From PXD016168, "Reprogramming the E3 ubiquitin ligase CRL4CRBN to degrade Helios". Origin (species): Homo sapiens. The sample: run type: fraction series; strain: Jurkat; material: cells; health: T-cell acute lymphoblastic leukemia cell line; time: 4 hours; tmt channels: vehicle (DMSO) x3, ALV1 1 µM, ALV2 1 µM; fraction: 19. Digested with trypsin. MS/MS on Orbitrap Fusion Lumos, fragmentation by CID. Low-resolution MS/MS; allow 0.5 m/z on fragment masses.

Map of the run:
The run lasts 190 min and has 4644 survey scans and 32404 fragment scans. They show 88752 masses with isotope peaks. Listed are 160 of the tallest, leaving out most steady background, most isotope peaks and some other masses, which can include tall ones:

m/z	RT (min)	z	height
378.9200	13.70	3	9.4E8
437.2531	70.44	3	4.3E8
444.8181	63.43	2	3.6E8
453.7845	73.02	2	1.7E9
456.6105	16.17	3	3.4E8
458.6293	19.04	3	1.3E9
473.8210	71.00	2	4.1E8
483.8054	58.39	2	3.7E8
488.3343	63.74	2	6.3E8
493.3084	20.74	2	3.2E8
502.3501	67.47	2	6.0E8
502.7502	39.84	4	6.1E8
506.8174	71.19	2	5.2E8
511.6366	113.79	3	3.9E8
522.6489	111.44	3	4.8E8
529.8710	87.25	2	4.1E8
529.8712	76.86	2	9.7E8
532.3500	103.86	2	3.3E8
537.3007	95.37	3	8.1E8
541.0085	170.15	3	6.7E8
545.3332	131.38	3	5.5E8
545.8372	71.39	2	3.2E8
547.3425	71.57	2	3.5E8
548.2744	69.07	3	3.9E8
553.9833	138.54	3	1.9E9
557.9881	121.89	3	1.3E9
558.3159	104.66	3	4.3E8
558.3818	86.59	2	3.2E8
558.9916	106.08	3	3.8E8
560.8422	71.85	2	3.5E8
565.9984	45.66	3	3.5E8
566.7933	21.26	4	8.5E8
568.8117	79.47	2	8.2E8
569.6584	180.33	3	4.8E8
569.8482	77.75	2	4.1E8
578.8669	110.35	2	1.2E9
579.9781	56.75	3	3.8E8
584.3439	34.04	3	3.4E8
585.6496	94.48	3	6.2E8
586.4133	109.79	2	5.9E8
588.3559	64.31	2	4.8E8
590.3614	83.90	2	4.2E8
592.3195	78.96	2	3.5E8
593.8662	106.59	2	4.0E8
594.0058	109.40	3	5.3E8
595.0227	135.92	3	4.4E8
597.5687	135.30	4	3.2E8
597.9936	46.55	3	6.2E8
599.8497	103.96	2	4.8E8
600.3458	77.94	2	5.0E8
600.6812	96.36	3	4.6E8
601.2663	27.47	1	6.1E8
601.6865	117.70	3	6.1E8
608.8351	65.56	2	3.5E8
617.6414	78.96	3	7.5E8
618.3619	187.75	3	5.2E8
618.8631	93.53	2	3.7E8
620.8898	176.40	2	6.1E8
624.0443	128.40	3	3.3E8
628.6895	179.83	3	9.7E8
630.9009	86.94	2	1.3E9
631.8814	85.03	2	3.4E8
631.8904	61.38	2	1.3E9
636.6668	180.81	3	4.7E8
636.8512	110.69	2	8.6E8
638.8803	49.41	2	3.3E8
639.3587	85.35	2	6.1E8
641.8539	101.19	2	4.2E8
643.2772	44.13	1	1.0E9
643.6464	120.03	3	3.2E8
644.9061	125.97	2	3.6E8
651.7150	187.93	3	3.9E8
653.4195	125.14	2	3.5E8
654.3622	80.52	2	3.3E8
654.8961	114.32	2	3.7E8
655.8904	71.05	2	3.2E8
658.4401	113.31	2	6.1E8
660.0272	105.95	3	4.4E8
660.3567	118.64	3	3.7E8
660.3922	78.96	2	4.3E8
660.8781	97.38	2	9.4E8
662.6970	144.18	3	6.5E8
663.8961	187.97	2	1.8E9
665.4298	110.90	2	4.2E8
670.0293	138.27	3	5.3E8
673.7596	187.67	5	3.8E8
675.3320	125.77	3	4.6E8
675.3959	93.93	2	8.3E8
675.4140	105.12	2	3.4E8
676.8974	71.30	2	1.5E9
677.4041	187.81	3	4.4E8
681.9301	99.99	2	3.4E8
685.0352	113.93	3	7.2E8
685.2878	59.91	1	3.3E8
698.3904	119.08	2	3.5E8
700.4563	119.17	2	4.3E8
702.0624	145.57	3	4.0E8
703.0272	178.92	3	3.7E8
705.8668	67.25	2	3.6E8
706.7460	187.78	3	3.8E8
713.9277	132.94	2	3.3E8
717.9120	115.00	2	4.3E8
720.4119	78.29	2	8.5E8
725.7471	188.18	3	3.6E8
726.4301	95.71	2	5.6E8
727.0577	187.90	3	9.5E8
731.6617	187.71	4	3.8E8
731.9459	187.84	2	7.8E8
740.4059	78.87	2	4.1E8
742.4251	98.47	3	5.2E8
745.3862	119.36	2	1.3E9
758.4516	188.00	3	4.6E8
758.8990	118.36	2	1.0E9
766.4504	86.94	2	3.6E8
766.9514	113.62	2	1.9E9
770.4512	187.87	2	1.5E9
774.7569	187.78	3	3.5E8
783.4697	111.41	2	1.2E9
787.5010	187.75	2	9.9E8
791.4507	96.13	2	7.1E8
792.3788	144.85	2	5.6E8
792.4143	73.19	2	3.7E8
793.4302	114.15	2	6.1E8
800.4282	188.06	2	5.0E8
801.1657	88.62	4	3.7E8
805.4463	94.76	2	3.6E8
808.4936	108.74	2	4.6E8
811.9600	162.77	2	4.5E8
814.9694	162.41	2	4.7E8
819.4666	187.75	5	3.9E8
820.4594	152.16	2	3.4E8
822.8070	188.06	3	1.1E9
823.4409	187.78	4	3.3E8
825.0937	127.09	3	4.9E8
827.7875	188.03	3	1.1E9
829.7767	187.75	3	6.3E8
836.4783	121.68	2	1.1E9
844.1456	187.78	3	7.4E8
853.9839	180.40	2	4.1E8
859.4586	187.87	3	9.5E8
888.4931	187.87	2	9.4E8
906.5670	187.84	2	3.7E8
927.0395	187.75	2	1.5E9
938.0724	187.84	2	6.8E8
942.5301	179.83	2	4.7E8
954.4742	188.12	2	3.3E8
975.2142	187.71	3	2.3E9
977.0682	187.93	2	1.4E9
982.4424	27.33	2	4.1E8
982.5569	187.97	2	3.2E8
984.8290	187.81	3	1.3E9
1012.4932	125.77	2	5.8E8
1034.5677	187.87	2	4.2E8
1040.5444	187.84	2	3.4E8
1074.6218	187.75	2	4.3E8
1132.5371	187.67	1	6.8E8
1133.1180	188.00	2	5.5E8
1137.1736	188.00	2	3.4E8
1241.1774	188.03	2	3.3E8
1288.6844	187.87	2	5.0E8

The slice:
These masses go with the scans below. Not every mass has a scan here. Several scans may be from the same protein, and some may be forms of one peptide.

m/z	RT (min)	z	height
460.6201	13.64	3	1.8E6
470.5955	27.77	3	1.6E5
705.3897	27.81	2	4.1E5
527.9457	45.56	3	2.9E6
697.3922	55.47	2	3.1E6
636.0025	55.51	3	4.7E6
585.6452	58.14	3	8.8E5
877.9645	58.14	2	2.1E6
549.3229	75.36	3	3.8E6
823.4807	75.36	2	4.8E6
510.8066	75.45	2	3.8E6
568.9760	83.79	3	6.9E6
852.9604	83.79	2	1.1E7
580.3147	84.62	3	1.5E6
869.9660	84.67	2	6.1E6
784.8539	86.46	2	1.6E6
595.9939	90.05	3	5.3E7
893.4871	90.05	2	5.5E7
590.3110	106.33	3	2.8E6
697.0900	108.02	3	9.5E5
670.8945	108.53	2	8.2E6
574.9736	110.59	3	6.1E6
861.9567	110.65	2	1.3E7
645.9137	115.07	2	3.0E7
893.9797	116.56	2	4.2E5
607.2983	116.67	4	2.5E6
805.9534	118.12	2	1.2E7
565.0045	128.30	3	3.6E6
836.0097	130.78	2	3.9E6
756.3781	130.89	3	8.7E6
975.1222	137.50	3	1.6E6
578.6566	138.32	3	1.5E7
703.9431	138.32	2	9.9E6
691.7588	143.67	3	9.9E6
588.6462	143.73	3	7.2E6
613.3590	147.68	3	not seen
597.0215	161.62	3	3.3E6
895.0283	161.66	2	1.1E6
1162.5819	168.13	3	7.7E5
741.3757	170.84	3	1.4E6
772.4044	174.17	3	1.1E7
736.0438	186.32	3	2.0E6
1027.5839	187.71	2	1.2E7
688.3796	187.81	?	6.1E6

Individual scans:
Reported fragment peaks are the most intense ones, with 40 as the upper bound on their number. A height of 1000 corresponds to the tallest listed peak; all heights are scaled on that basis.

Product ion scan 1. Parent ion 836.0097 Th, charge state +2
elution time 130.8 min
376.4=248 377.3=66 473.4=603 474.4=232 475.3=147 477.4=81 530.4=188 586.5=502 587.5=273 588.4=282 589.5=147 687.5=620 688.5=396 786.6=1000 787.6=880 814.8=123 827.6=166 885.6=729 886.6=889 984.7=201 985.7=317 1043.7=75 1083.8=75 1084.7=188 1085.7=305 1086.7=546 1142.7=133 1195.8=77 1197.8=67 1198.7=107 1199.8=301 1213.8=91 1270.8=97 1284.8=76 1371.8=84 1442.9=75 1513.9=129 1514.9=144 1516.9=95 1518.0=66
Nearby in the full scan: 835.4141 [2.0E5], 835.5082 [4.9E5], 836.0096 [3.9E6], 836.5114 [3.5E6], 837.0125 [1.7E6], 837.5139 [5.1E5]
What it could be:
#1 (tmt)-SASLVVPSDIPK(tmt) | 99%
Protein: Protein furry homolog-like (FRYL, O94915)
Marked peaks: {"376.4": "y1", "377.3": "y1 isotope", "473.4": "y2", "474.4": "y2 isotope", "475.3": "b3", "586.5": "y3", "588.4": "b4", "589.5": "b4 isotope", "687.5": "b5", "786.6": "b6", "885.6": "y6", "984.7": "y7", "1083.8": "y8", "1085.7": "b9", "1198.7": "b10"}

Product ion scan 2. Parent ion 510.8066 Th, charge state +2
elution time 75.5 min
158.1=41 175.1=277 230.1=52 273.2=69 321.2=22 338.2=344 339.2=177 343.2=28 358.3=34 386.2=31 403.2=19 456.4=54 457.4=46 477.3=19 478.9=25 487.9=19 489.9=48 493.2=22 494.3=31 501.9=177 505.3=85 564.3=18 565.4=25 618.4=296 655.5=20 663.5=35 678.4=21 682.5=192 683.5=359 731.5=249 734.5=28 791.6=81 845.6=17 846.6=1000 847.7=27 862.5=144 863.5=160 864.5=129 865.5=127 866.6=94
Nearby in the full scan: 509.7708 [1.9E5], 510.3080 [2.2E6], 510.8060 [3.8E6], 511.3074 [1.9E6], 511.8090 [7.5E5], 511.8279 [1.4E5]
What it could be:
#1 (tmt)-GAFLIDR | 99%
Protein: BTB/POZ domain-containing protein KCTD9 (KCTD9, Q7L273)
Marked peaks: {"158.1": "y1-NH3", "175.1": "y1", "273.2": "y2-NH3", "358.3": "b2", "386.2": "y3-NH3", "403.2": "y3", "477.3": "a3", "501.9": "prec-H2O^2+", "505.3": "b3", "618.4": "b4", "663.5": "y5", "731.5": "b5", "734.5": "y6", "846.6": "b6", "847.7": "b6 isotope"}

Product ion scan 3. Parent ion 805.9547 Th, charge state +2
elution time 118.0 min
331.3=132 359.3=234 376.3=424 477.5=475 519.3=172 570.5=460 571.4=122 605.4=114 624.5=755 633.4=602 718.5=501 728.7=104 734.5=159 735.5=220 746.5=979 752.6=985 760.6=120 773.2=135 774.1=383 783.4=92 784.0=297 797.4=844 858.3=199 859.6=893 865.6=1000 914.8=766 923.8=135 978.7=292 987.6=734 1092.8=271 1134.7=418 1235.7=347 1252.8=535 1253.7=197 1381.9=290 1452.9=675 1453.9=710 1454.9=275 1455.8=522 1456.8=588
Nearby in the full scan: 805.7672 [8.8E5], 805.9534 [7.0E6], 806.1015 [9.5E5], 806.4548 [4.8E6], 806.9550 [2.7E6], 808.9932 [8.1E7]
What it could be:
#1 (tmt)-EC(cam)NIIQFTK(tmt) | 99%
Protein: Small subunit processome component 20 homolog (UTP20, O75691)
Marked peaks: {"331.3": "a1", "359.3": "b1", "376.3": "y1", "477.5": "y2", "519.3": "b2", "605.4": "a3", "624.5": "y3", "633.4": "b3", "734.5": "y4-H2O", "735.5": "y4-NH3", "746.5": "b4", "752.6": "y4", "797.4": "prec-H2O^2+", "859.6": "b5", "865.6": "y5", "978.7": "y6", "987.6": "b6", "1092.8": "y7", "1134.7": "b7", "1235.7": "b8", "1252.8": "y8", "1253.7": "y8 isotope"}

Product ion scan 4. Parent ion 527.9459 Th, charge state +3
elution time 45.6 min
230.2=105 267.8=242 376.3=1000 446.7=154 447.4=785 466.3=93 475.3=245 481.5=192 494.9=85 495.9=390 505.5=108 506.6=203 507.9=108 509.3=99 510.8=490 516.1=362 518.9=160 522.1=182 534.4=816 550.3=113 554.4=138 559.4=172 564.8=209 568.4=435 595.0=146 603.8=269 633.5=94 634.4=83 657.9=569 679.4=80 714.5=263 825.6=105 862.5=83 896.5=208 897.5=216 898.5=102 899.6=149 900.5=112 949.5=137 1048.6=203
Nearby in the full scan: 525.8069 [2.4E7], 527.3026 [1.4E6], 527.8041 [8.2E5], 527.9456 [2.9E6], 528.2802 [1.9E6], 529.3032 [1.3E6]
What it could be:
#1 GPLWNHEDVSAK(tmt) | 99%
Protein: Protein furry homolog-like (FRYL, O94915)
Marked peaks: {"267.8": "y3^2+", "376.3": "y1", "447.4": "y2", "466.3": "b8-H2O^2+", "475.3": "b8^2+", "507.9": "y7^2+", "509.3": "y11^3+", "522.1": "prec-H2O^3+", "534.4": "y3", "550.3": "b5-H2O", "559.4": "b10-H2O^2+", "564.8": "y8^2+", "568.4": "b5 or b10^2+", "595.0": "b11-H2O^2+", "603.8": "b11^2+", "633.5": "y4", "657.9": "y9^2+", "714.5": "y10^2+", "949.5": "b8", "1048.6": "b9"}

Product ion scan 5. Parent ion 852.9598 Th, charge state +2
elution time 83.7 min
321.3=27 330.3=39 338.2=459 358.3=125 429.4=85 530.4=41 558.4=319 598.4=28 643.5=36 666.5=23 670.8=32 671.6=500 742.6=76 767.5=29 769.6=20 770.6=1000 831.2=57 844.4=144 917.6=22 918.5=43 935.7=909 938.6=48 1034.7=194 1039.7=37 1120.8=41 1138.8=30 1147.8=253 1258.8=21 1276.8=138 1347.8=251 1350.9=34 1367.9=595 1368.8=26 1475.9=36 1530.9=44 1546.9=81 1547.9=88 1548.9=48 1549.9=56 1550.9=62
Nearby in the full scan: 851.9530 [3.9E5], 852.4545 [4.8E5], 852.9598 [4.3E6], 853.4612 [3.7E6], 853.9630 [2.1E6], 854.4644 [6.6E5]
What it could be:
#1 (tmt)-QAELVPATVNDYR | 99%
Protein: Small subunit processome component 20 homolog (UTP20, O75691)
Marked peaks: {"321.3": "y2-NH3", "330.3": "a1", "338.2": "y2", "358.3": "b1", "429.4": "b2", "530.4": "a3", "558.4": "b3", "643.5": "a4", "666.5": "y5", "671.6": "b4", "742.6": "a5", "767.5": "y6", "770.6": "b5", "844.4": "prec-H2O^2+", "917.6": "y8-H2O", "918.5": "y8-NH3", "935.7": "y8", "938.6": "b7", "1034.7": "y9", "1039.7": "b8", "1120.8": "b9-H2O", "1138.8": "b9", "1147.8": "y10", "1258.8": "y11-H2O", "1276.8": "y11", "1347.8": "y12", "1350.9": "b11-NH3", "1367.9": "b11", "1368.8": "b11 isotope", "1530.9": "b12"}

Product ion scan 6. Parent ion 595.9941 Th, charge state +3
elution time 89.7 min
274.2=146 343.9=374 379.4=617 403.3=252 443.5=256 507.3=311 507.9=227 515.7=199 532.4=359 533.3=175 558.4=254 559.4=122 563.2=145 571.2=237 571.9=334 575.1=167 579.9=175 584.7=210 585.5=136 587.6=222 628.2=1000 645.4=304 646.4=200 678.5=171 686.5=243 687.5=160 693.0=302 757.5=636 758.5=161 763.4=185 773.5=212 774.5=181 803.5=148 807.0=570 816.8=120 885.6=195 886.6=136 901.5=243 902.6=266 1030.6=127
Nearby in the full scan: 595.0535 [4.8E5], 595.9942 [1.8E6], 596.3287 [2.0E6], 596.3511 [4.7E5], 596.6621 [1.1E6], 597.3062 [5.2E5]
What it could be:
#1 (tmt)-SLQQAQQQLEEVR | 99%
Protein: Differentially expressed in FDCP 6 homolog (DEF6, Q9H4E7)
Marked peaks: {"274.2": "y2", "343.9": "b4^2+", "379.4": "b5^2+", "403.3": "y3", "443.5": "b6^2+", "507.3": "b7^2+", "515.7": "y8^2+", "532.4": "y4", "558.4": "b3", "559.4": "b3 isotope", "571.2": "b8^2+", "628.2": "b9^2+", "645.4": "y5", "686.5": "b4", "757.5": "b5", "758.5": "b5 isotope", "773.5": "y6", "885.6": "b6", "886.6": "b6 isotope", "901.5": "y7"}

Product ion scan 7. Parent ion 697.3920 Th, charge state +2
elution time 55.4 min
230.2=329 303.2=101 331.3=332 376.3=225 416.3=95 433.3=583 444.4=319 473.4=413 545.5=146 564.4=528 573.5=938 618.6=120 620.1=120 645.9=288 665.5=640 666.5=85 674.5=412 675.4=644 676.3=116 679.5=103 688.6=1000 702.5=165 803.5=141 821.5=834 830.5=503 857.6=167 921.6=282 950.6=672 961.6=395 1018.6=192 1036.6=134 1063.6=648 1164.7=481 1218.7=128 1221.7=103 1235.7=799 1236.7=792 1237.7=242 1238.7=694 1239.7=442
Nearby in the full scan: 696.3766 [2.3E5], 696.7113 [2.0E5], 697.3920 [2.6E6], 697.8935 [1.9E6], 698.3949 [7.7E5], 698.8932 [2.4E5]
What it could be:
#1 (tmt)-TLEEQMGK(tmt) | 99%
Protein: Small subunit processome component 20 homolog (UTP20, O75691)
Marked peaks: {"303.2": "a1", "331.3": "b1", "376.3": "y1", "416.3": "a2 or y2-NH3", "433.3": "y2", "444.4": "b2", "545.5": "a3", "564.4": "y3", "573.5": "b3", "688.6": "prec-H2O^2+", "702.5": "b4", "803.5": "y5-H2O", "821.5": "y5", "830.5": "b5", "950.6": "y6", "961.6": "b6", "1018.6": "b7", "1063.6": "y7"}

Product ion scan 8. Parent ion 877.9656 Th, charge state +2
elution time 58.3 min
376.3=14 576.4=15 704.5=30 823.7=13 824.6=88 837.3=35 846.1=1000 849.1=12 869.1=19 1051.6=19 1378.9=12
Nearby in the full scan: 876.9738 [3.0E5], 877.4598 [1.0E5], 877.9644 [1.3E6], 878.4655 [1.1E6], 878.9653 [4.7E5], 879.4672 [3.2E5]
What it could be:
#1 (tmt)-M(ox)LC(cam)SNAEGASLK(tmt) | 90%
Protein: BTB/POZ domain-containing protein KCTD9 (KCTD9, Q7L273)
Marked peaks: {"376.3": "y1", "576.4": "y3", "704.5": "y5", "1051.6": "b7"}

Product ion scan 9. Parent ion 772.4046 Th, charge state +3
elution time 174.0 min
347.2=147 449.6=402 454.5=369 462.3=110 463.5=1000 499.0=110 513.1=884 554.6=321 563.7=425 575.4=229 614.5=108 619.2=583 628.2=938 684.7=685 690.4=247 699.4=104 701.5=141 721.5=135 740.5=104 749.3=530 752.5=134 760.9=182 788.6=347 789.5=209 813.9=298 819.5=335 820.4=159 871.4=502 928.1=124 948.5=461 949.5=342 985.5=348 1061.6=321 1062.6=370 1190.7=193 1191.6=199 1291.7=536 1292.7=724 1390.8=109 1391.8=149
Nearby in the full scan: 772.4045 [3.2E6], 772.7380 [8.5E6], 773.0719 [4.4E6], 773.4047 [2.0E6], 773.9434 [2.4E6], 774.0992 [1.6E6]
What it could be:
#1 (tmt)-LASLSSHVTELEEDLDTAR | 99%
Protein: Liprin-alpha-1 (PPFIA1, Q13136)
Marked peaks: {"347.2": "y3", "462.3": "y4", "463.5": "b7^2+", "513.1": "b8^2+", "554.6": "b9-H2O^2+", "563.7": "b9^2+", "575.4": "y5", "614.5": "b4", "619.2": "b10-H2O^2+", "628.2": "b10^2+", "684.7": "b11^2+", "690.4": "y6", "701.5": "b5", "749.3": "b12^2+", "788.6": "b6", "789.5": "b6 isotope", "813.9": "b13^2+", "819.5": "y7", "820.4": "y7 isotope", "871.4": "b14^2+", "948.5": "y8", "949.5": "y8 isotope", "1061.6": "y9", "1190.7": "y10", "1291.7": "y11", "1390.8": "y12"}

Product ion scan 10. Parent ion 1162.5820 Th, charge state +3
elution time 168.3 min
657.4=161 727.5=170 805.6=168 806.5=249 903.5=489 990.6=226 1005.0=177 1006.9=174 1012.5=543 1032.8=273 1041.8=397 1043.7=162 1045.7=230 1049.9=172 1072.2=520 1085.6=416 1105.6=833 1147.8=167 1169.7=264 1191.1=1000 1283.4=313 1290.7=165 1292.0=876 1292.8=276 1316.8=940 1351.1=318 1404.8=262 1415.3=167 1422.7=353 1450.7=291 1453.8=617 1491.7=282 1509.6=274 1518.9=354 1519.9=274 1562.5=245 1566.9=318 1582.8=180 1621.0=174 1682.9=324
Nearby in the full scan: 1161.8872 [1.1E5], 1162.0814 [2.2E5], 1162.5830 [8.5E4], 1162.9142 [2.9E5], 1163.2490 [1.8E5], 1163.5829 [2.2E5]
What it could be:
#1 (tmt)-EVTTGADSN(deam)GEMSPAELLHFQQQQALQVAR | 98%
Protein: Forkhead box protein P4 (FOXP4, Q8IVH2)
Marked peaks: {"657.4": "y6", "727.5": "y12^2+", "903.5": "b7", "990.6": "b8", "1032.8": "y18^2+", "1041.8": "y9", "1085.6": "b19^2+", "1105.6": "b9", "1169.7": "y10", "1191.1": "y21^2+", "1283.4": "y23-H2O^2+", "1292.0": "y23^2+", "1316.8": "y11", "1351.1": "b23^2+", "1404.8": "y26-H2O^2+ or b12-H2O", "1415.3": "b24^2+", "1422.7": "b12", "1450.7": "b25^2+", "1453.8": "y12", "1491.7": "b13-H2O", "1509.6": "b13", "1562.5": "b27-H2O^2+", "1566.9": "y13", "1621.0": "b28^2+"}

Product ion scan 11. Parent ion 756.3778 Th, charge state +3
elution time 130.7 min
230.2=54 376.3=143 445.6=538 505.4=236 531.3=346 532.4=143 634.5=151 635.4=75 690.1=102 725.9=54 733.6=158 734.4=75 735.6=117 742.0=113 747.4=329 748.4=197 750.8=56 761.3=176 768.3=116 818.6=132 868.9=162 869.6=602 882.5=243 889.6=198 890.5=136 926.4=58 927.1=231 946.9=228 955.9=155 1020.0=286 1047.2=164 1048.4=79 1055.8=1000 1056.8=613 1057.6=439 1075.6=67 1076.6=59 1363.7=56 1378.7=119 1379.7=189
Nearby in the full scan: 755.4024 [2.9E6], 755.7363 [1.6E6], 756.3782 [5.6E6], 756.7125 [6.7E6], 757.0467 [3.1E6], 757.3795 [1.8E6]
What it could be:
#1 (tmt)-WDTDAAWGMDRVEEK(tmt) | 99%
Protein: ADP-ribosylation factor GTPase-activating protein 2 (ARFGAP2, Q8N6H7)
Marked peaks: {"376.3": "y1", "445.6": "y5^2+ or b6^2+", "505.4": "y2", "531.3": "b2", "532.4": "b2 isotope", "634.5": "y3", "635.4": "y3 isotope", "690.1": "y9^2+ or b10^2+", "733.6": "y4", "734.4": "y4 isotope", "747.4": "b4", "748.4": "b4 isotope", "750.8": "prec-H2O^3+", "761.3": "y11^2+", "768.3": "b11^2+", "818.6": "y12^2+ or b5", "868.9": "y13^2+", "889.6": "b6 or y5", "926.4": "y14^2+", "946.9": "b14^2+", "1075.6": "b7", "1378.7": "y9 or b10"}

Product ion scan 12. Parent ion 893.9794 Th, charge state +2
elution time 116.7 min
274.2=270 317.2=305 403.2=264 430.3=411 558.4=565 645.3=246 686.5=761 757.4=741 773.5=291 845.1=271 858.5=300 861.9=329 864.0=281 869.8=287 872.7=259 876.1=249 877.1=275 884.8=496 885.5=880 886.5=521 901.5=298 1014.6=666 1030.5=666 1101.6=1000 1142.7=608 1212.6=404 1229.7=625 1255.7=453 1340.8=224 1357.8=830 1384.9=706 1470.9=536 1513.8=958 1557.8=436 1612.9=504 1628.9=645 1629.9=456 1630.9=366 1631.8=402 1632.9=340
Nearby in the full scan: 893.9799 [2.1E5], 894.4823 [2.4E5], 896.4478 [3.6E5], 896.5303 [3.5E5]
Relative to scan 6, the neutral mass is about 0.98 Da heavier. The peaks in common include scan 6's b3, b4, b5, y2, y3, y5, y6 and y7.
What it could be:
#1 (tmt)-SLQQAQ(deam)QQLEEVR | 95%
#2 (tmt)-SLQQAQQ(deam)QLEEVR | 5%
Too few site-determining ions to place the modification firmly.
Protein: Differentially expressed in FDCP 6 homolog (DEF6, Q9H4E7)
Marked peaks (best match): {"274.2": "y2", "317.2": "b1", "403.2": "y3", "430.3": "b2", "558.4": "b3", "645.3": "y5", "686.5": "b4", "757.4": "b5", "773.5": "y6", "884.8": "prec-H2O^2+", "901.5": "y7", "1014.6": "b7", "1030.5": "y8", "1101.6": "y9", "1142.7": "b8", "1229.7": "y10", "1255.7": "b9", "1340.8": "y11-NH3", "1357.8": "y11", "1384.9": "b10", "1470.9": "y12", "1513.8": "b11", "1612.9": "b12"}

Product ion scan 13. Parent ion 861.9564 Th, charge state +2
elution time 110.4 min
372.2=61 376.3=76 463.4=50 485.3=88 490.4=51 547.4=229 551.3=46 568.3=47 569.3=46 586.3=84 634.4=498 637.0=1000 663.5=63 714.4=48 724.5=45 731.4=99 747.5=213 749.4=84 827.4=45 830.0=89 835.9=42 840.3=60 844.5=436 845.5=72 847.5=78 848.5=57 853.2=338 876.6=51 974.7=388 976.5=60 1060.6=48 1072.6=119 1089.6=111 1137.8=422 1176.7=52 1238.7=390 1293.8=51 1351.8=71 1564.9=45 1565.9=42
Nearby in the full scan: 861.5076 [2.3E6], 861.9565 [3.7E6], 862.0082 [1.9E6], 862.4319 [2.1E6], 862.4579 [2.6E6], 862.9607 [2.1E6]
What it could be:
#1 C(cam)PNLTYLNLSGNK(tmt) | 99%
Protein: Acidic leucine-rich nuclear phosphoprotein 32 family member E (ANP32E, Q9BTT0)
Marked peaks: {"372.2": "b3", "376.3": "y1", "485.3": "b4", "490.4": "y2", "547.4": "y3", "568.3": "b5-H2O", "586.3": "b5", "634.4": "y4", "724.5": "y11-H2O^2+", "731.4": "b6-H2O", "747.5": "y5", "749.4": "b6", "844.5": "b7-H2O or y6-NH3", "853.2": "prec-H2O^2+", "974.7": "y7", "976.5": "b8", "1072.6": "b9-NH3", "1089.6": "b9", "1137.8": "y8", "1176.7": "b10", "1238.7": "y9", "1351.8": "y10"}

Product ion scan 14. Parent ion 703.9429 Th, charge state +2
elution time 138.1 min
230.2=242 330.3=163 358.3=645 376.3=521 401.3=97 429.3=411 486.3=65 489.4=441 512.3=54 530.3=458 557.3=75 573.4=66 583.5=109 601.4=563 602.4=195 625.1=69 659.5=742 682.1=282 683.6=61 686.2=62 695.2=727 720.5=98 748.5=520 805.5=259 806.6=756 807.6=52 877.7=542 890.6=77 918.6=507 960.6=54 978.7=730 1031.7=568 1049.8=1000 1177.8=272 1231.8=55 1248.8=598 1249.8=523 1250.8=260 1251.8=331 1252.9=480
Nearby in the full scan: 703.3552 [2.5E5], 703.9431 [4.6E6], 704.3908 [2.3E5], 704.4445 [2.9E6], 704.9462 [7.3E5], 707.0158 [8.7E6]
What it could be:
#1 (tmt)-QATAFGLLK(tmt) | 99%
Protein: Small subunit processome component 20 homolog (UTP20, O75691)
Marked peaks: {"330.3": "a1", "358.3": "b1", "376.3": "y1", "401.3": "a2", "429.3": "b2", "489.4": "y2", "512.3": "b3-H2O", "530.3": "b3", "573.4": "a4", "583.5": "b4-H2O", "601.4": "b4", "659.5": "y4", "695.2": "prec-H2O^2+", "720.5": "a5", "748.5": "b5", "805.5": "b6", "806.6": "y5", "807.6": "y5 isotope", "877.7": "y6", "890.6": "a7", "918.6": "b7", "960.6": "y7-H2O", "978.7": "y7", "1031.7": "b8", "1049.8": "y8"}

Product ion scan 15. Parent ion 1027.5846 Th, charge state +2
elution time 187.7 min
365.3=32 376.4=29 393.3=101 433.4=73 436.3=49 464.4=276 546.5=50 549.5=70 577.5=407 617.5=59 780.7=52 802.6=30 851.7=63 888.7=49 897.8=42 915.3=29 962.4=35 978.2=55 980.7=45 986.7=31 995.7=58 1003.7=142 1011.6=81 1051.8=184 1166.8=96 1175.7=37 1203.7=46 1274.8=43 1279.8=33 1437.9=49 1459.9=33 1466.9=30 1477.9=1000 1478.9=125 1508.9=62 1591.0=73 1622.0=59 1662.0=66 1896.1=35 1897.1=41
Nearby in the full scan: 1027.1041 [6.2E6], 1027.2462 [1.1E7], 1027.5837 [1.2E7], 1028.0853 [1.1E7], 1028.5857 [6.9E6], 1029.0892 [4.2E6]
What it could be:
#1 (tmt)-YAIPTIDAEAYAIGK(tmt) | 99%
Protein: E3 ubiquitin-protein ligase RBBP6 (RBBP6, Q7Z6E9)
Marked peaks: {"365.3": "a1", "376.4": "y1", "393.3": "b1", "433.4": "y2", "436.3": "a2", "464.4": "b2", "546.5": "y3", "549.5": "a3", "577.5": "b3", "617.5": "y4", "780.7": "y5", "851.7": "y6", "888.7": "b6", "980.7": "y7", "986.7": "b7-NH3", "1003.7": "b7", "1051.8": "y8", "1166.8": "y9", "1175.7": "a9", "1203.7": "b9", "1274.8": "b10", "1279.8": "y10", "1437.9": "b11", "1459.9": "y12-H2O", "1477.9": "y12", "1478.9": "y12 isotope", "1508.9": "b12", "1591.0": "y13", "1622.0": "b13", "1662.0": "y14"}

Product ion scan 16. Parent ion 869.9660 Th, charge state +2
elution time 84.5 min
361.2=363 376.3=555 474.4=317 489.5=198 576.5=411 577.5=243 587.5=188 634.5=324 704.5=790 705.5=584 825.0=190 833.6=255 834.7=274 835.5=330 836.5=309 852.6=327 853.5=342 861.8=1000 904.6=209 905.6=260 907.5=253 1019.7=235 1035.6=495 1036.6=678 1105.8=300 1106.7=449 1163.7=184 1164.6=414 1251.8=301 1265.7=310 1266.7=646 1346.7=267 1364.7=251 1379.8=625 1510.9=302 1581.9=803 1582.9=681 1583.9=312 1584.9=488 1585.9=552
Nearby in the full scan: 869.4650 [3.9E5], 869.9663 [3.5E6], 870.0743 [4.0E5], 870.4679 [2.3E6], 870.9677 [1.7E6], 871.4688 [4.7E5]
Relative to scan 8, this peptide measures about 16.00 Da lighter. The peaks in common include that scan's y1, y3 and y5. Shifted by that mass: that scan's b7 to 1035.6.
What it could be:
#1 (tmt)-MLC(cam)SNAEGASLK(tmt) | 99%
Protein: BTB/POZ domain-containing protein KCTD9 (KCTD9, Q7L273)
Marked peaks: {"361.2": "b1", "376.3": "y1", "474.4": "b2", "489.5": "y2", "576.5": "y3", "634.5": "b3", "704.5": "y5", "833.6": "y6", "835.5": "b5", "904.6": "y7", "1035.6": "b7", "1105.8": "y9", "1163.7": "b9", "1265.7": "y10", "1346.7": "b11-NH3"}

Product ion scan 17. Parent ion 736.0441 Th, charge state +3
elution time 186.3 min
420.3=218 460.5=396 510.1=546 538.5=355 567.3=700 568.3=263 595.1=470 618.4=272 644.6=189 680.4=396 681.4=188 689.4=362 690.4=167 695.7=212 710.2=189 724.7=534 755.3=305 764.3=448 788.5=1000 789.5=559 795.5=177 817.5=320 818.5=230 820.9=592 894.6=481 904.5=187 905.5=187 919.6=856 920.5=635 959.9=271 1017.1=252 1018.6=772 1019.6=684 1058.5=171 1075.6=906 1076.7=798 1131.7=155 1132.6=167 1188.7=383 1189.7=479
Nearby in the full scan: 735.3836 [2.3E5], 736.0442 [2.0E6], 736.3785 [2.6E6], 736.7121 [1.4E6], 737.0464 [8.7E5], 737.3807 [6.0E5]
What it could be:
#1 (tmt)-C(cam)IDAVMVLGNSHLFMNR | 99%
Protein: General transcription factor IIH subunit 3 (GTF2H3, Q13889)
Marked peaks: {"420.3": "y3", "510.1": "y8^2+", "538.5": "y9^2+", "567.3": "y4", "568.3": "y4 isotope", "595.1": "b9^2+ or y10^2+", "618.4": "b3", "644.6": "y11^2+", "680.4": "y5", "681.4": "y5 isotope", "689.4": "b4", "690.4": "b4 isotope", "695.7": "b11^2+", "710.2": "y12^2+", "764.3": "b12^2+", "788.5": "b5", "789.5": "b5 isotope", "817.5": "y6", "820.9": "b13^2+", "904.5": "y7", "919.6": "b6", "920.5": "b6 isotope", "959.9": "b15^2+", "1018.6": "b7 or y8", "1058.5": "y9-NH3", "1075.6": "y9", "1131.7": "b8", "1188.7": "y10 or b9"}

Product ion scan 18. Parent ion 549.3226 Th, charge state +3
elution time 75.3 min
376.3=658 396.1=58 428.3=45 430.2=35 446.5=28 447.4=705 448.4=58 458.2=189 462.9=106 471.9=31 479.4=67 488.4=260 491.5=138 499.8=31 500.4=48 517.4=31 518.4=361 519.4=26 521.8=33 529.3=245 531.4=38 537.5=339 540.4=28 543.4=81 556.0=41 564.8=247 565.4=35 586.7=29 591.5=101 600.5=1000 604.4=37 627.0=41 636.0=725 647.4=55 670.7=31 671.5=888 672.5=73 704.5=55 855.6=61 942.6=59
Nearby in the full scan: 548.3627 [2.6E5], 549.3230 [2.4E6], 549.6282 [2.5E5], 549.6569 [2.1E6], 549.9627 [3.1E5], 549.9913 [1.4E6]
What it could be:
#1 (tmt)-LSLQPSSGEAAK(tmt) | 99%
Protein: Pro-interleukin-16 (IL16, Q14005)
Marked peaks: {"376.3": "y1", "428.3": "b6^2+", "447.4": "y2", "448.4": "y2 isotope", "462.9": "b7-H2O^2+", "471.9": "b7^2+", "488.4": "y8^2+", "491.5": "b8-H2O^2+", "518.4": "y3", "519.4": "y3 isotope", "543.4": "b3", "564.8": "b9^2+", "591.5": "b10-H2O^2+", "600.5": "b10^2+", "636.0": "b11^2+", "647.4": "y4", "671.5": "b4", "672.5": "b4 isotope", "704.5": "y5", "855.6": "b6", "942.6": "b7"}

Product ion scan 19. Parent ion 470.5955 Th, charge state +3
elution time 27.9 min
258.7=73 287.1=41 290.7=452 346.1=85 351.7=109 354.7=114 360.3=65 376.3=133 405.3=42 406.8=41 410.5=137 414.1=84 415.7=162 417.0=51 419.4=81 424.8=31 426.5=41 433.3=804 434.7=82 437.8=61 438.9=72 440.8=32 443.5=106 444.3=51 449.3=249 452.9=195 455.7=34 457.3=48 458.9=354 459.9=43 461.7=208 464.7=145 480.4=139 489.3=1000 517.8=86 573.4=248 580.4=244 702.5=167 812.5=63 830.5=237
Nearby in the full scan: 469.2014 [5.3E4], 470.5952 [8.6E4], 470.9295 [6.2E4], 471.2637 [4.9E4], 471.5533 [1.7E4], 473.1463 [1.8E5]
Against scan 7, this peptide measures about 16.00 Da heavier. Recurring here: scan 7's b3, b4, b5, y1 and y2. Moved by the same mass: that scan's y3 to 580.4.
What it could be:
#1 (tmt)-TLEEQM(ox)GK(tmt) | 99%
Protein: Small subunit processome component 20 homolog (UTP20, O75691)
Marked peaks: {"290.7": "y3^2+", "351.7": "b4^2+", "354.7": "y4^2+", "376.3": "y1", "406.8": "b5-H2O^2+", "415.7": "b5^2+", "419.4": "y5^2+", "433.3": "y2", "464.7": "prec-H2O^3+", "480.4": "b6-H2O^2+", "489.3": "b6^2+", "517.8": "b7^2+", "573.4": "b3", "580.4": "y3", "702.5": "b4", "812.5": "b5-H2O", "830.5": "b5"}

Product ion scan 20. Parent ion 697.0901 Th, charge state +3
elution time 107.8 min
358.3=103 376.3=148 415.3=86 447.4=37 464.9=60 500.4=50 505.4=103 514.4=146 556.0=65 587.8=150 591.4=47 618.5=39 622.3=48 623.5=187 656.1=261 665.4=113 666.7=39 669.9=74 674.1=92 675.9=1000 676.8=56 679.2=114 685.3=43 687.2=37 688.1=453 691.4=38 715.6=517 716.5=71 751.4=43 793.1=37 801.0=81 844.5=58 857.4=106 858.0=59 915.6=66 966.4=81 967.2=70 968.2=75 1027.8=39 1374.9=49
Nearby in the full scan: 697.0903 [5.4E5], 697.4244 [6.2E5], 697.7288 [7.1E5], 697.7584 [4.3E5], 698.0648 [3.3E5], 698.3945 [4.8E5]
What it could be:
#1 (tmt)-K(tmt)IEVVM(ox)AEPLEK(tmt) | 99%
Protein: Protein furry homolog-like (FRYL, O94915)
Marked peaks: {"358.3": "y1-H2O or y4^2+", "376.3": "y1", "415.3": "b3^2+", "464.9": "b4^2+", "505.4": "y2", "514.4": "b5^2+", "587.8": "b6^2+", "618.5": "y3", "623.5": "b7^2+", "679.2": "b8-H2O^2+", "688.1": "b8^2+", "691.4": "prec-H2O^3+", "715.6": "y4", "716.5": "y4 isotope", "793.1": "b10^2+", "844.5": "y5", "857.4": "b11^2+", "915.6": "y6", "1027.8": "b5", "1374.9": "b8"}

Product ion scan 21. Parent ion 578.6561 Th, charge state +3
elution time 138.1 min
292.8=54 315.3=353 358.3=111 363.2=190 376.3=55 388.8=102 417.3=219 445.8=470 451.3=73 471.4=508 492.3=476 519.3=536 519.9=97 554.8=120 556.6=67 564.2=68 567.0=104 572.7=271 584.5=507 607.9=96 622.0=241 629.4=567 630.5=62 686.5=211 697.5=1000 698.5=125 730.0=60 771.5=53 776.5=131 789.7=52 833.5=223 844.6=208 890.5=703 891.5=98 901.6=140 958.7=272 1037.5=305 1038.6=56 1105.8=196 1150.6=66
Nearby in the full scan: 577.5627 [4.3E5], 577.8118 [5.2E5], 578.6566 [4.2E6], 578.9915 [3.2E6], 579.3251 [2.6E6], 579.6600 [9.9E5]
What it could be:
#1 (tmt)-QLILFGGFHESTR | 99%
Protein: Kelch domain-containing protein 4 (KLHDC4, Q8TBB5)
Marked peaks: {"292.8": "b3^2+", "315.3": "y5^2+", "358.3": "b1", "363.2": "y3", "388.8": "y6^2+", "417.3": "y7^2+", "445.8": "y8^2+", "451.3": "b6^2+", "471.4": "b2", "492.3": "y4", "519.3": "y9^2+", "556.6": "a3", "567.0": "y10-H2O^2+", "572.7": "prec-H2O^3+", "584.5": "b3", "622.0": "b9^2+", "629.4": "y5", "630.5": "y5 isotope", "686.5": "b10^2+", "697.5": "b4", "698.5": "b4 isotope", "730.0": "b11^2+", "771.5": "b12-H2O^2+", "776.5": "y6", "833.5": "y7", "844.6": "b5", "890.5": "y8", "891.5": "y8 isotope", "901.6": "b6", "958.7": "b7", "1037.5": "y9", "1038.6": "y9 isotope", "1105.8": "b8", "1150.6": "y10"}

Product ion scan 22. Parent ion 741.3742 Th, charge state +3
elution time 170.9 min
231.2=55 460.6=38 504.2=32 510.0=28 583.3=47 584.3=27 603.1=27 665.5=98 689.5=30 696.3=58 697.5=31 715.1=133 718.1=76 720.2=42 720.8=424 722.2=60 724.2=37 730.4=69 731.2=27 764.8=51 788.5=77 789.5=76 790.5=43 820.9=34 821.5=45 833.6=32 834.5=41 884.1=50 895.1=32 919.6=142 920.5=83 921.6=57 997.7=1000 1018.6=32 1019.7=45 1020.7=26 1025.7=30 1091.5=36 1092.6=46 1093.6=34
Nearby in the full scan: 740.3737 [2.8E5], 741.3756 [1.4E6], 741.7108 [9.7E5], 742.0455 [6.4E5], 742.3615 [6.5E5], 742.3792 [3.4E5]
Compared with scan 17, the neutral mass is about 15.99 Da heavier. Shared peaks include that scan's b4, b5 and b6. Shifted by that mass: scan 17's y4 to 583.3, y5 to 696.3, y6 to 833.6, y7 to 920.5, y9 to 1091.5.
What it could be:
#1 (tmt)-C(cam)IDAVMVLGNSHLFM(ox)NR | 99%
Protein: General transcription factor IIH subunit 3 (GTF2H3, Q13889)
Marked peaks: {"583.3": "y4", "689.5": "b4", "696.3": "y5", "697.5": "y5 isotope", "718.1": "y12^2+", "788.5": "b5", "833.6": "y6", "919.6": "b6", "920.5": "y7", "921.6": "y7 isotope", "1018.6": "b7", "1091.5": "y9"}

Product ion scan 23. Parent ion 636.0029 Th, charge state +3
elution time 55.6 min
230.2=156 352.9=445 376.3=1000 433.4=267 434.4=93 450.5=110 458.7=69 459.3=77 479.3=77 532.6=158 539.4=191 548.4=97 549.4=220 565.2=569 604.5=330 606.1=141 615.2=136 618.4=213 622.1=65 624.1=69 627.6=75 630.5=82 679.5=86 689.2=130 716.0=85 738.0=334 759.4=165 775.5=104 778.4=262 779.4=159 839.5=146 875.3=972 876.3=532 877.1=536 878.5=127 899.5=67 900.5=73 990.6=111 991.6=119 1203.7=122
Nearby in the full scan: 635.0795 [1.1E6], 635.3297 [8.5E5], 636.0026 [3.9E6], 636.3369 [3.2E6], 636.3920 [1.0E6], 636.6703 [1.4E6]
What it could be:
#1 (tmt)-C(cam)C(cam)VEVLPDRDGK(tmt) | 99%
Protein: Differentially expressed in FDCP 6 homolog (DEF6, Q9H4E7)
Marked peaks: {"352.9": "y4^2+", "376.3": "y1", "433.4": "y2", "434.4": "y2 isotope", "458.7": "y6^2+", "548.4": "y3", "565.2": "y8^2+", "759.4": "y11^2+", "778.4": "b4", "779.4": "b4 isotope", "899.5": "y6-NH3", "990.6": "b6"}

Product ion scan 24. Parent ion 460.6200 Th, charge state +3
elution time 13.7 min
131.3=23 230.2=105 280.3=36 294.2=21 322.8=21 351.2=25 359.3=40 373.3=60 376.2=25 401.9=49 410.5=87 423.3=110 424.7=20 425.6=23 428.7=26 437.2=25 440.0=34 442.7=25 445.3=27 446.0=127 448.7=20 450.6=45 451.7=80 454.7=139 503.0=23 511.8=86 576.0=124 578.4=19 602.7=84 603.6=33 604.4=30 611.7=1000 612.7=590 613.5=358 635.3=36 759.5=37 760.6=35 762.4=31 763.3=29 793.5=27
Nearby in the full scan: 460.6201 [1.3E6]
What it could be:
#1 (tmt)-K(tmt)GTGDSK(tmt) | 90%
Protein: E3 ubiquitin-protein ligase RBBP6 (RBBP6, Q7Z6E9)
Marked peaks: {"294.2": "b1^2+", "322.8": "b2^2+", "359.3": "y1-NH3", "373.3": "b3^2+", "376.2": "y1", "401.9": "b4^2+", "445.3": "y2-H2O", "454.7": "prec-H2O^3+", "503.0": "b6^2+", "578.4": "y3", "635.3": "y4", "793.5": "y6"}

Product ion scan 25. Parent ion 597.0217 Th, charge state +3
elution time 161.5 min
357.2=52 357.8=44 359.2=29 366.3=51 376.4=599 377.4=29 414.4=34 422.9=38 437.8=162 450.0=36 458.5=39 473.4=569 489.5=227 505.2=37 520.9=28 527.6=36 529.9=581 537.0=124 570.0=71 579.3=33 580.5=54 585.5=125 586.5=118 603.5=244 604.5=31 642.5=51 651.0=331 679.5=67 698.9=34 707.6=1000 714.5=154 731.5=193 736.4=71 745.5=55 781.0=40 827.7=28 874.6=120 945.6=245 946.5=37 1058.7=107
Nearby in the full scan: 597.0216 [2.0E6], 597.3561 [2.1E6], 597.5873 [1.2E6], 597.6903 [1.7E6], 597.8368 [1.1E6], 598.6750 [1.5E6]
What it could be:
#1 (tmt)-DLSTVEALQNLK(tmt) | 99%
Protein: Acidic leucine-rich nuclear phosphoprotein 32 family member E (ANP32E, Q9BTT0)
Marked peaks: {"366.3": "y4^2+", "376.4": "y1", "377.4": "y1 isotope", "422.9": "y5^2+", "437.8": "b6^2+", "473.4": "b7^2+", "489.5": "y2", "520.9": "b8-H2O^2+", "529.9": "b8^2+", "585.5": "y3-H2O", "603.5": "y3", "604.5": "y3 isotope", "651.0": "b10^2+", "707.6": "b11^2+", "731.5": "y4", "745.5": "b5", "874.6": "b6", "945.6": "b7", "946.5": "b7 isotope", "1058.7": "b8"}

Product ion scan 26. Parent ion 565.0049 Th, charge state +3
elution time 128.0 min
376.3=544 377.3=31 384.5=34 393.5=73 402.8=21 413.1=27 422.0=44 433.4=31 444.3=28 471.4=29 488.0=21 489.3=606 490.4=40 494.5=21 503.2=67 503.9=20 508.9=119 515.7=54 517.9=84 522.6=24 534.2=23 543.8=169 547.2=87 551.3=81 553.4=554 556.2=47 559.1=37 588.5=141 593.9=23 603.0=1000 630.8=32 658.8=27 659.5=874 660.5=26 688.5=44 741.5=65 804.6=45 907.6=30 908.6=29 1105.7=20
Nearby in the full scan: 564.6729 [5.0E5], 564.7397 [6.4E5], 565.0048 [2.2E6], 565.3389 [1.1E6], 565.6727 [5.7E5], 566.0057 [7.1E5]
What it could be:
#1 (tmt)-M(ox)LSAGVTEAVLK(tmt) | 99%
Protein: Rap1 GTPase-GDP dissociation stimulator 1 (RAP1GDS1, P52306)
Marked peaks: {"376.3": "y1", "402.8": "b6^2+", "471.4": "y2-H2O", "489.3": "y2", "508.9": "b8-H2O^2+", "517.9": "b8^2+", "553.4": "b9^2+", "588.5": "y3", "659.5": "y4", "660.5": "y4 isotope", "804.6": "b6", "1105.7": "b9"}

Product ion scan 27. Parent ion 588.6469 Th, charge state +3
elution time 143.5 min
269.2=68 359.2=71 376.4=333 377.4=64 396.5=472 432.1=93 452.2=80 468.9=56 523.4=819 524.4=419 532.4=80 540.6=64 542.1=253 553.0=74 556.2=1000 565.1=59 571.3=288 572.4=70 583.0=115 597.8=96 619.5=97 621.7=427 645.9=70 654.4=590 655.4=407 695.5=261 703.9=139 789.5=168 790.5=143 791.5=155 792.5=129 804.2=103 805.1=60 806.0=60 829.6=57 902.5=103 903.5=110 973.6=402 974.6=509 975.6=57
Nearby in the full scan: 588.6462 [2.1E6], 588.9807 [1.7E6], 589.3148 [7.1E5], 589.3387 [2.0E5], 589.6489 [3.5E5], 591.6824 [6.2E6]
What it could be:
#1 (tmt)-EPDSMLAHMFK(tmt) | 99%
Protein: BTB/POZ domain-containing protein KCTD9 (KCTD9, Q7L273)
Marked peaks: {"359.2": "b1", "376.4": "y1", "377.4": "y1 isotope", "396.5": "y4^2+", "432.1": "y5^2+", "452.2": "b6^2+", "523.4": "y2", "556.2": "b8^2+", "571.3": "b3", "572.4": "b3 isotope", "583.0": "prec-H2O^3+", "597.8": "y8^2+", "621.7": "b9^2+", "645.9": "y9-H2O^2+", "654.4": "y3", "789.5": "b5", "791.5": "y4", "902.5": "b6", "973.6": "b7"}

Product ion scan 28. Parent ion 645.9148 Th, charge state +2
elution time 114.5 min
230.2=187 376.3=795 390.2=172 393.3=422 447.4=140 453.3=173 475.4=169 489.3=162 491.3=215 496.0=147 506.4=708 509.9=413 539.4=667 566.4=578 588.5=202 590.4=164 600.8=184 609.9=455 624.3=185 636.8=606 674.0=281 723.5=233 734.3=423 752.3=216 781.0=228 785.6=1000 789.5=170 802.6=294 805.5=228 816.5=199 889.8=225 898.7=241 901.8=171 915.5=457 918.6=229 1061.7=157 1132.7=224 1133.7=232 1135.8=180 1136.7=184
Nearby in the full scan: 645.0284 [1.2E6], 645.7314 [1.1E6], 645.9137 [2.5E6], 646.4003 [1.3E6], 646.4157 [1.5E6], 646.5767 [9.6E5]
What it could be:
#1 (tmt)-C(cam)VTILVK(tmt) | 99%
Protein: Small subunit processome component 20 homolog (UTP20, O75691)
Marked peaks: {"376.3": "y1", "390.2": "b1", "475.4": "y2", "489.3": "b2", "588.5": "y3", "590.4": "b3", "636.8": "prec-H2O^2+", "785.6": "y5-NH3", "802.6": "y5", "816.5": "b5", "901.8": "y6", "915.5": "b6"}

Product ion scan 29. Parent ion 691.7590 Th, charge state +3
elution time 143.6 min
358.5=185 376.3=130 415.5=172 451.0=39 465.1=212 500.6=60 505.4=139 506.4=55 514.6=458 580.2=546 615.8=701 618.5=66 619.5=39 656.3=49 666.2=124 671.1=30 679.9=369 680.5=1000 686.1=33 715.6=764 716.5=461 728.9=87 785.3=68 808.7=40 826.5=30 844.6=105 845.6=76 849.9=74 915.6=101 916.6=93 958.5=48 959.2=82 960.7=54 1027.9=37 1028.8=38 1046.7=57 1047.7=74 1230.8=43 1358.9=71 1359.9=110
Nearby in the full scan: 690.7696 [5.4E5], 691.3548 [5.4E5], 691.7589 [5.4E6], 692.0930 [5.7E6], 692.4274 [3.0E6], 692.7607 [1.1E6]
Relative to scan 20, this peptide measures about 15.99 Da lighter. Shared peaks include that scan's b5, b5^2+, y1, y2, y3, y4, y5 and y6. Moved by the same mass, divided by the ion's charge: scan 20's b6^2+ to 580.2, b7^2+ to 615.8, b8 to 1358.9, b8^2+ to 679.9, b10^2+ to 785.3.
What it could be:
#1 (tmt)-K(tmt)IEVVMAEPLEK(tmt) | 99%
Protein: Protein furry homolog-like (FRYL, O94915)
Marked peaks: {"358.5": "y4^2+", "376.3": "y1", "415.5": "b3^2+", "465.1": "b4^2+", "505.4": "y2", "506.4": "y2 isotope", "514.6": "b5^2+", "580.2": "b6^2+", "615.8": "b7^2+", "618.5": "y3", "671.1": "b8-H2O^2+", "679.9": "b8^2+", "686.1": "prec-H2O^3+", "715.6": "y4", "716.5": "y4 isotope", "728.9": "b9^2+", "785.3": "b10^2+", "826.5": "y5-H2O", "844.6": "y5", "915.6": "y6", "1027.9": "b5", "1046.7": "y7", "1358.9": "b8"}

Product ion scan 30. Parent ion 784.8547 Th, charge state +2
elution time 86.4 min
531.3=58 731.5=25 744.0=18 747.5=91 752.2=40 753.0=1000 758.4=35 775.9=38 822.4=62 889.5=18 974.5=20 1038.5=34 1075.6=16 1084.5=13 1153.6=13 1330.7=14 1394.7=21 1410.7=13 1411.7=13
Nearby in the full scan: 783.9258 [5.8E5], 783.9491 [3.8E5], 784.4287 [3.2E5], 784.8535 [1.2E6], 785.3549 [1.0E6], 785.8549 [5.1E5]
Compared with scan 11, the neutral mass is about 698.42 Da lighter. Recurring here: scan 11's b2, b4 and b7.
What it could be:
#1 (tmt)-WDTDAAWGM(ox)DR | 99%
Protein: ADP-ribosylation factor GTPase-activating protein 2 (ARFGAP2, Q8N6H7)
Marked peaks: {"531.3": "b2", "747.5": "b4", "775.9": "prec-H2O^2+", "822.4": "y7", "889.5": "b6", "1038.5": "y9", "1075.6": "b7", "1153.6": "y10", "1394.7": "b10"}

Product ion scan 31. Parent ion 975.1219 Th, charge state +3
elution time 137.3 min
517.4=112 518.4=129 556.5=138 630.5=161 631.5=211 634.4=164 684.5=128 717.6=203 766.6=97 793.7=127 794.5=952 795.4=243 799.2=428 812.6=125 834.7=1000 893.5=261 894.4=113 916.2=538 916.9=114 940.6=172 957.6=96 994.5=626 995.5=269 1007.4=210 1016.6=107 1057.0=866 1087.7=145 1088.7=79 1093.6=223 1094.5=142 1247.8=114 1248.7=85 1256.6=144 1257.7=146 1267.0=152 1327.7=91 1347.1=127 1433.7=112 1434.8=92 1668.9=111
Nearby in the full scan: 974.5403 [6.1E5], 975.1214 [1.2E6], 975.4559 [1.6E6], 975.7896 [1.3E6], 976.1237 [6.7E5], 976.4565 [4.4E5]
What it could be:
#1 (tmt)-NIVQQQFC(cam)GEYAYVTVC(cam)NQC(cam)GR | 99%
Protein: Ubiquitin carboxyl-terminal hydrolase 48 (USP48, Q86UV5)
Marked peaks: {"556.5": "b3", "634.4": "y5", "684.5": "b4", "717.6": "b10^2+", "794.5": "y6", "795.4": "y6 isotope", "799.2": "b11^2+", "812.6": "b5", "834.7": "b12^2+", "893.5": "y7", "894.4": "y7 isotope", "916.2": "b13^2+", "940.6": "b6", "994.5": "y8", "995.5": "y8 isotope", "1087.7": "b7", "1088.7": "b7 isotope", "1093.6": "y9", "1094.5": "y9 isotope", "1247.8": "b8", "1248.7": "b8 isotope", "1256.6": "y10", "1257.7": "b19-H2O^2+", "1267.0": "b19^2+", "1327.7": "y11", "1347.1": "b20^2+", "1433.7": "b10", "1434.8": "b10 isotope"}

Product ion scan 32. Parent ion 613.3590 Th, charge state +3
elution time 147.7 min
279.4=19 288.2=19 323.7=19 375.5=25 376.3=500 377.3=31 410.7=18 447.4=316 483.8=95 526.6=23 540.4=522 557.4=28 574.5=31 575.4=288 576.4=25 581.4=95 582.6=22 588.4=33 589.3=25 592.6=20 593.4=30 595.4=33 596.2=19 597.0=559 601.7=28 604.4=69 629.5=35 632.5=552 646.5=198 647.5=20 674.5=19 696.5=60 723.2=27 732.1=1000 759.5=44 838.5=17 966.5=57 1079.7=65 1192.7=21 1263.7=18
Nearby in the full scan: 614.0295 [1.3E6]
What it could be:
#1 (tmt)-MVQSYQLLAQAK(tmt) | 99%
Protein: Protein furry homolog-like (FRYL, O94915)
Marked peaks: {"376.3": "y1", "377.3": "y1 isotope", "447.4": "y2", "483.8": "b6^2+", "540.4": "b7^2+", "557.4": "y3-H2O", "575.4": "y3", "576.4": "y3 isotope", "588.4": "b3", "597.0": "b8^2+", "629.5": "y4-NH3", "632.5": "b9^2+", "646.5": "y4", "647.5": "y4 isotope", "696.5": "b10^2+", "723.2": "b11-H2O^2+", "732.1": "b11^2+", "759.5": "y5", "838.5": "b5", "966.5": "b6", "1079.7": "b7", "1192.7": "b8", "1263.7": "b9"}

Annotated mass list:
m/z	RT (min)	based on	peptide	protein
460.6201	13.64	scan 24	(tmt)-K(tmt)GTGDSK(tmt)	RBBP6
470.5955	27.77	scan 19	(tmt)-TLEEQM(ox)GK(tmt)	UTP20
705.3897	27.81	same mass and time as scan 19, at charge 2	(tmt)-TLEEQM(ox)GK(tmt)	UTP20
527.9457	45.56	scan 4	GPLWNHEDVSAK(tmt)	FRYL
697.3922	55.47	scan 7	(tmt)-TLEEQMGK(tmt)	UTP20
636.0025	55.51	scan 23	(tmt)-C(cam)C(cam)VEVLPDRDGK(tmt)	DEF6
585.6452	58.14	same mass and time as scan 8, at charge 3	(tmt)-M(ox)LC(cam)SNAEGASLK(tmt)	KCTD9
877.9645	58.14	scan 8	(tmt)-M(ox)LC(cam)SNAEGASLK(tmt)	KCTD9
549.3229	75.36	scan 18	(tmt)-LSLQPSSGEAAK(tmt)	IL16
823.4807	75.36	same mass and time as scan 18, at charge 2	(tmt)-LSLQPSSGEAAK(tmt)	IL16
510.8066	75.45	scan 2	(tmt)-GAFLIDR	KCTD9
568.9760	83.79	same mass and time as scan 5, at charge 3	(tmt)-QAELVPATVNDYR	UTP20
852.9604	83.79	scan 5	(tmt)-QAELVPATVNDYR	UTP20
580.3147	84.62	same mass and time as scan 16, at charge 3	(tmt)-MLC(cam)SNAEGASLK(tmt)	KCTD9
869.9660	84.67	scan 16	(tmt)-MLC(cam)SNAEGASLK(tmt)	KCTD9
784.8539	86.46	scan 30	(tmt)-WDTDAAWGM(ox)DR	ARFGAP2
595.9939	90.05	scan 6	(tmt)-SLQQAQQQLEEVR	DEF6
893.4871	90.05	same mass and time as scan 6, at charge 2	(tmt)-SLQQAQQQLEEVR	DEF6
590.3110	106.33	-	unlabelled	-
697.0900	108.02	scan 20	(tmt)-K(tmt)IEVVM(ox)AEPLEK(tmt)	FRYL
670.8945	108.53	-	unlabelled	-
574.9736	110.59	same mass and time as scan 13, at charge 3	C(cam)PNLTYLNLSGNK(tmt)	ANP32E
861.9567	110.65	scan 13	C(cam)PNLTYLNLSGNK(tmt)	ANP32E
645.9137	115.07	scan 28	(tmt)-C(cam)VTILVK(tmt)	UTP20
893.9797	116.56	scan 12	(tmt)-SLQQAQ(deam)QQLEEVR (site uncertain)	DEF6
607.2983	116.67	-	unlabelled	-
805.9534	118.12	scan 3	(tmt)-EC(cam)NIIQFTK(tmt)	UTP20
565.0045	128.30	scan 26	(tmt)-M(ox)LSAGVTEAVLK(tmt)	RAP1GDS1
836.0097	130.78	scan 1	(tmt)-SASLVVPSDIPK(tmt)	FRYL
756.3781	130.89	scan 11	(tmt)-WDTDAAWGMDRVEEK(tmt)	ARFGAP2
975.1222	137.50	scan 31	(tmt)-NIVQQQFC(cam)GEYAYVTVC(cam)NQC(cam)GR	USP48
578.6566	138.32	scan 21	(tmt)-QLILFGGFHESTR	KLHDC4
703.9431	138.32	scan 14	(tmt)-QATAFGLLK(tmt)	UTP20
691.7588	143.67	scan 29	(tmt)-K(tmt)IEVVMAEPLEK(tmt)	FRYL
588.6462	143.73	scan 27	(tmt)-EPDSMLAHMFK(tmt)	KCTD9
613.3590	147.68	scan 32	(tmt)-MVQSYQLLAQAK(tmt)	FRYL
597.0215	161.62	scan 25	(tmt)-DLSTVEALQNLK(tmt)	ANP32E
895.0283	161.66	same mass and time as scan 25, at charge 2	(tmt)-DLSTVEALQNLK(tmt)	ANP32E
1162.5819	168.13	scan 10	(tmt)-EVTTGADSN(deam)GEMSPAELLHFQQQQALQVAR	FOXP4
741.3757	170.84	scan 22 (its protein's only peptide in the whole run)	(tmt)-C(cam)IDAVMVLGNSHLFM(ox)NR	GTF2H3 (rests on one peptide)
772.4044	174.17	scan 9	(tmt)-LASLSSHVTELEEDLDTAR	PPFIA1
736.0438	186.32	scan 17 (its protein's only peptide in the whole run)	(tmt)-C(cam)IDAVMVLGNSHLFMNR	GTF2H3 (rests on one peptide)
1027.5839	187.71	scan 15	(tmt)-YAIPTIDAEAYAIGK(tmt)	RBBP6
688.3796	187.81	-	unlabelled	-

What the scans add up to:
- Scans 1, 4, 20, 29 and 32: 4 peptides of Protein furry homolog-like (FRYL, O94915). These scans cover residues 31-42, 1763-1774, 2253-2264 and 2992-3003 of its 3013 residues.
- Scans 2, 8, 16 and 27: 3 peptides of BTB/POZ domain-containing protein KCTD9 (KCTD9, Q7L273). These scans cover residues 111-121, 134-140 and 280-291 of its 389 residues.
- Scans 3, 5, 7, 14, 19 and 28: 5 peptides of Small subunit processome component 20 homolog (UTP20, O75691). These scans cover residues 681-693, 1690-1697, 2186-2192, 2221-2229 and 2448-2456 of its 2785 residues.
- Scans 6, 12 and 23: 2 peptides of Differentially expressed in FDCP 6 homolog (DEF6, Q9H4E7). These scans cover residues 266-277 and 504-516 of its 631 residues.
- Scans 11 and 30: 2 peptides of ADP-ribosylation factor GTPase-activating protein 2 (ARFGAP2, Q8N6H7). These scans cover residues 373-387 of its 521 residues.
- Scans 13 and 25: 2 peptides of Acidic leucine-rich nuclear phosphoprotein 32 family member E (ANP32E, Q9BTT0). These scans cover residues 87-99 and 102-113 of its 268 residues.
- Scans 15 and 24: 2 peptides of E3 ubiquitin-protein ligase RBBP6 (RBBP6, Q7Z6E9). These scans cover residues 218-232 and 1524-1530 of its 1792 residues.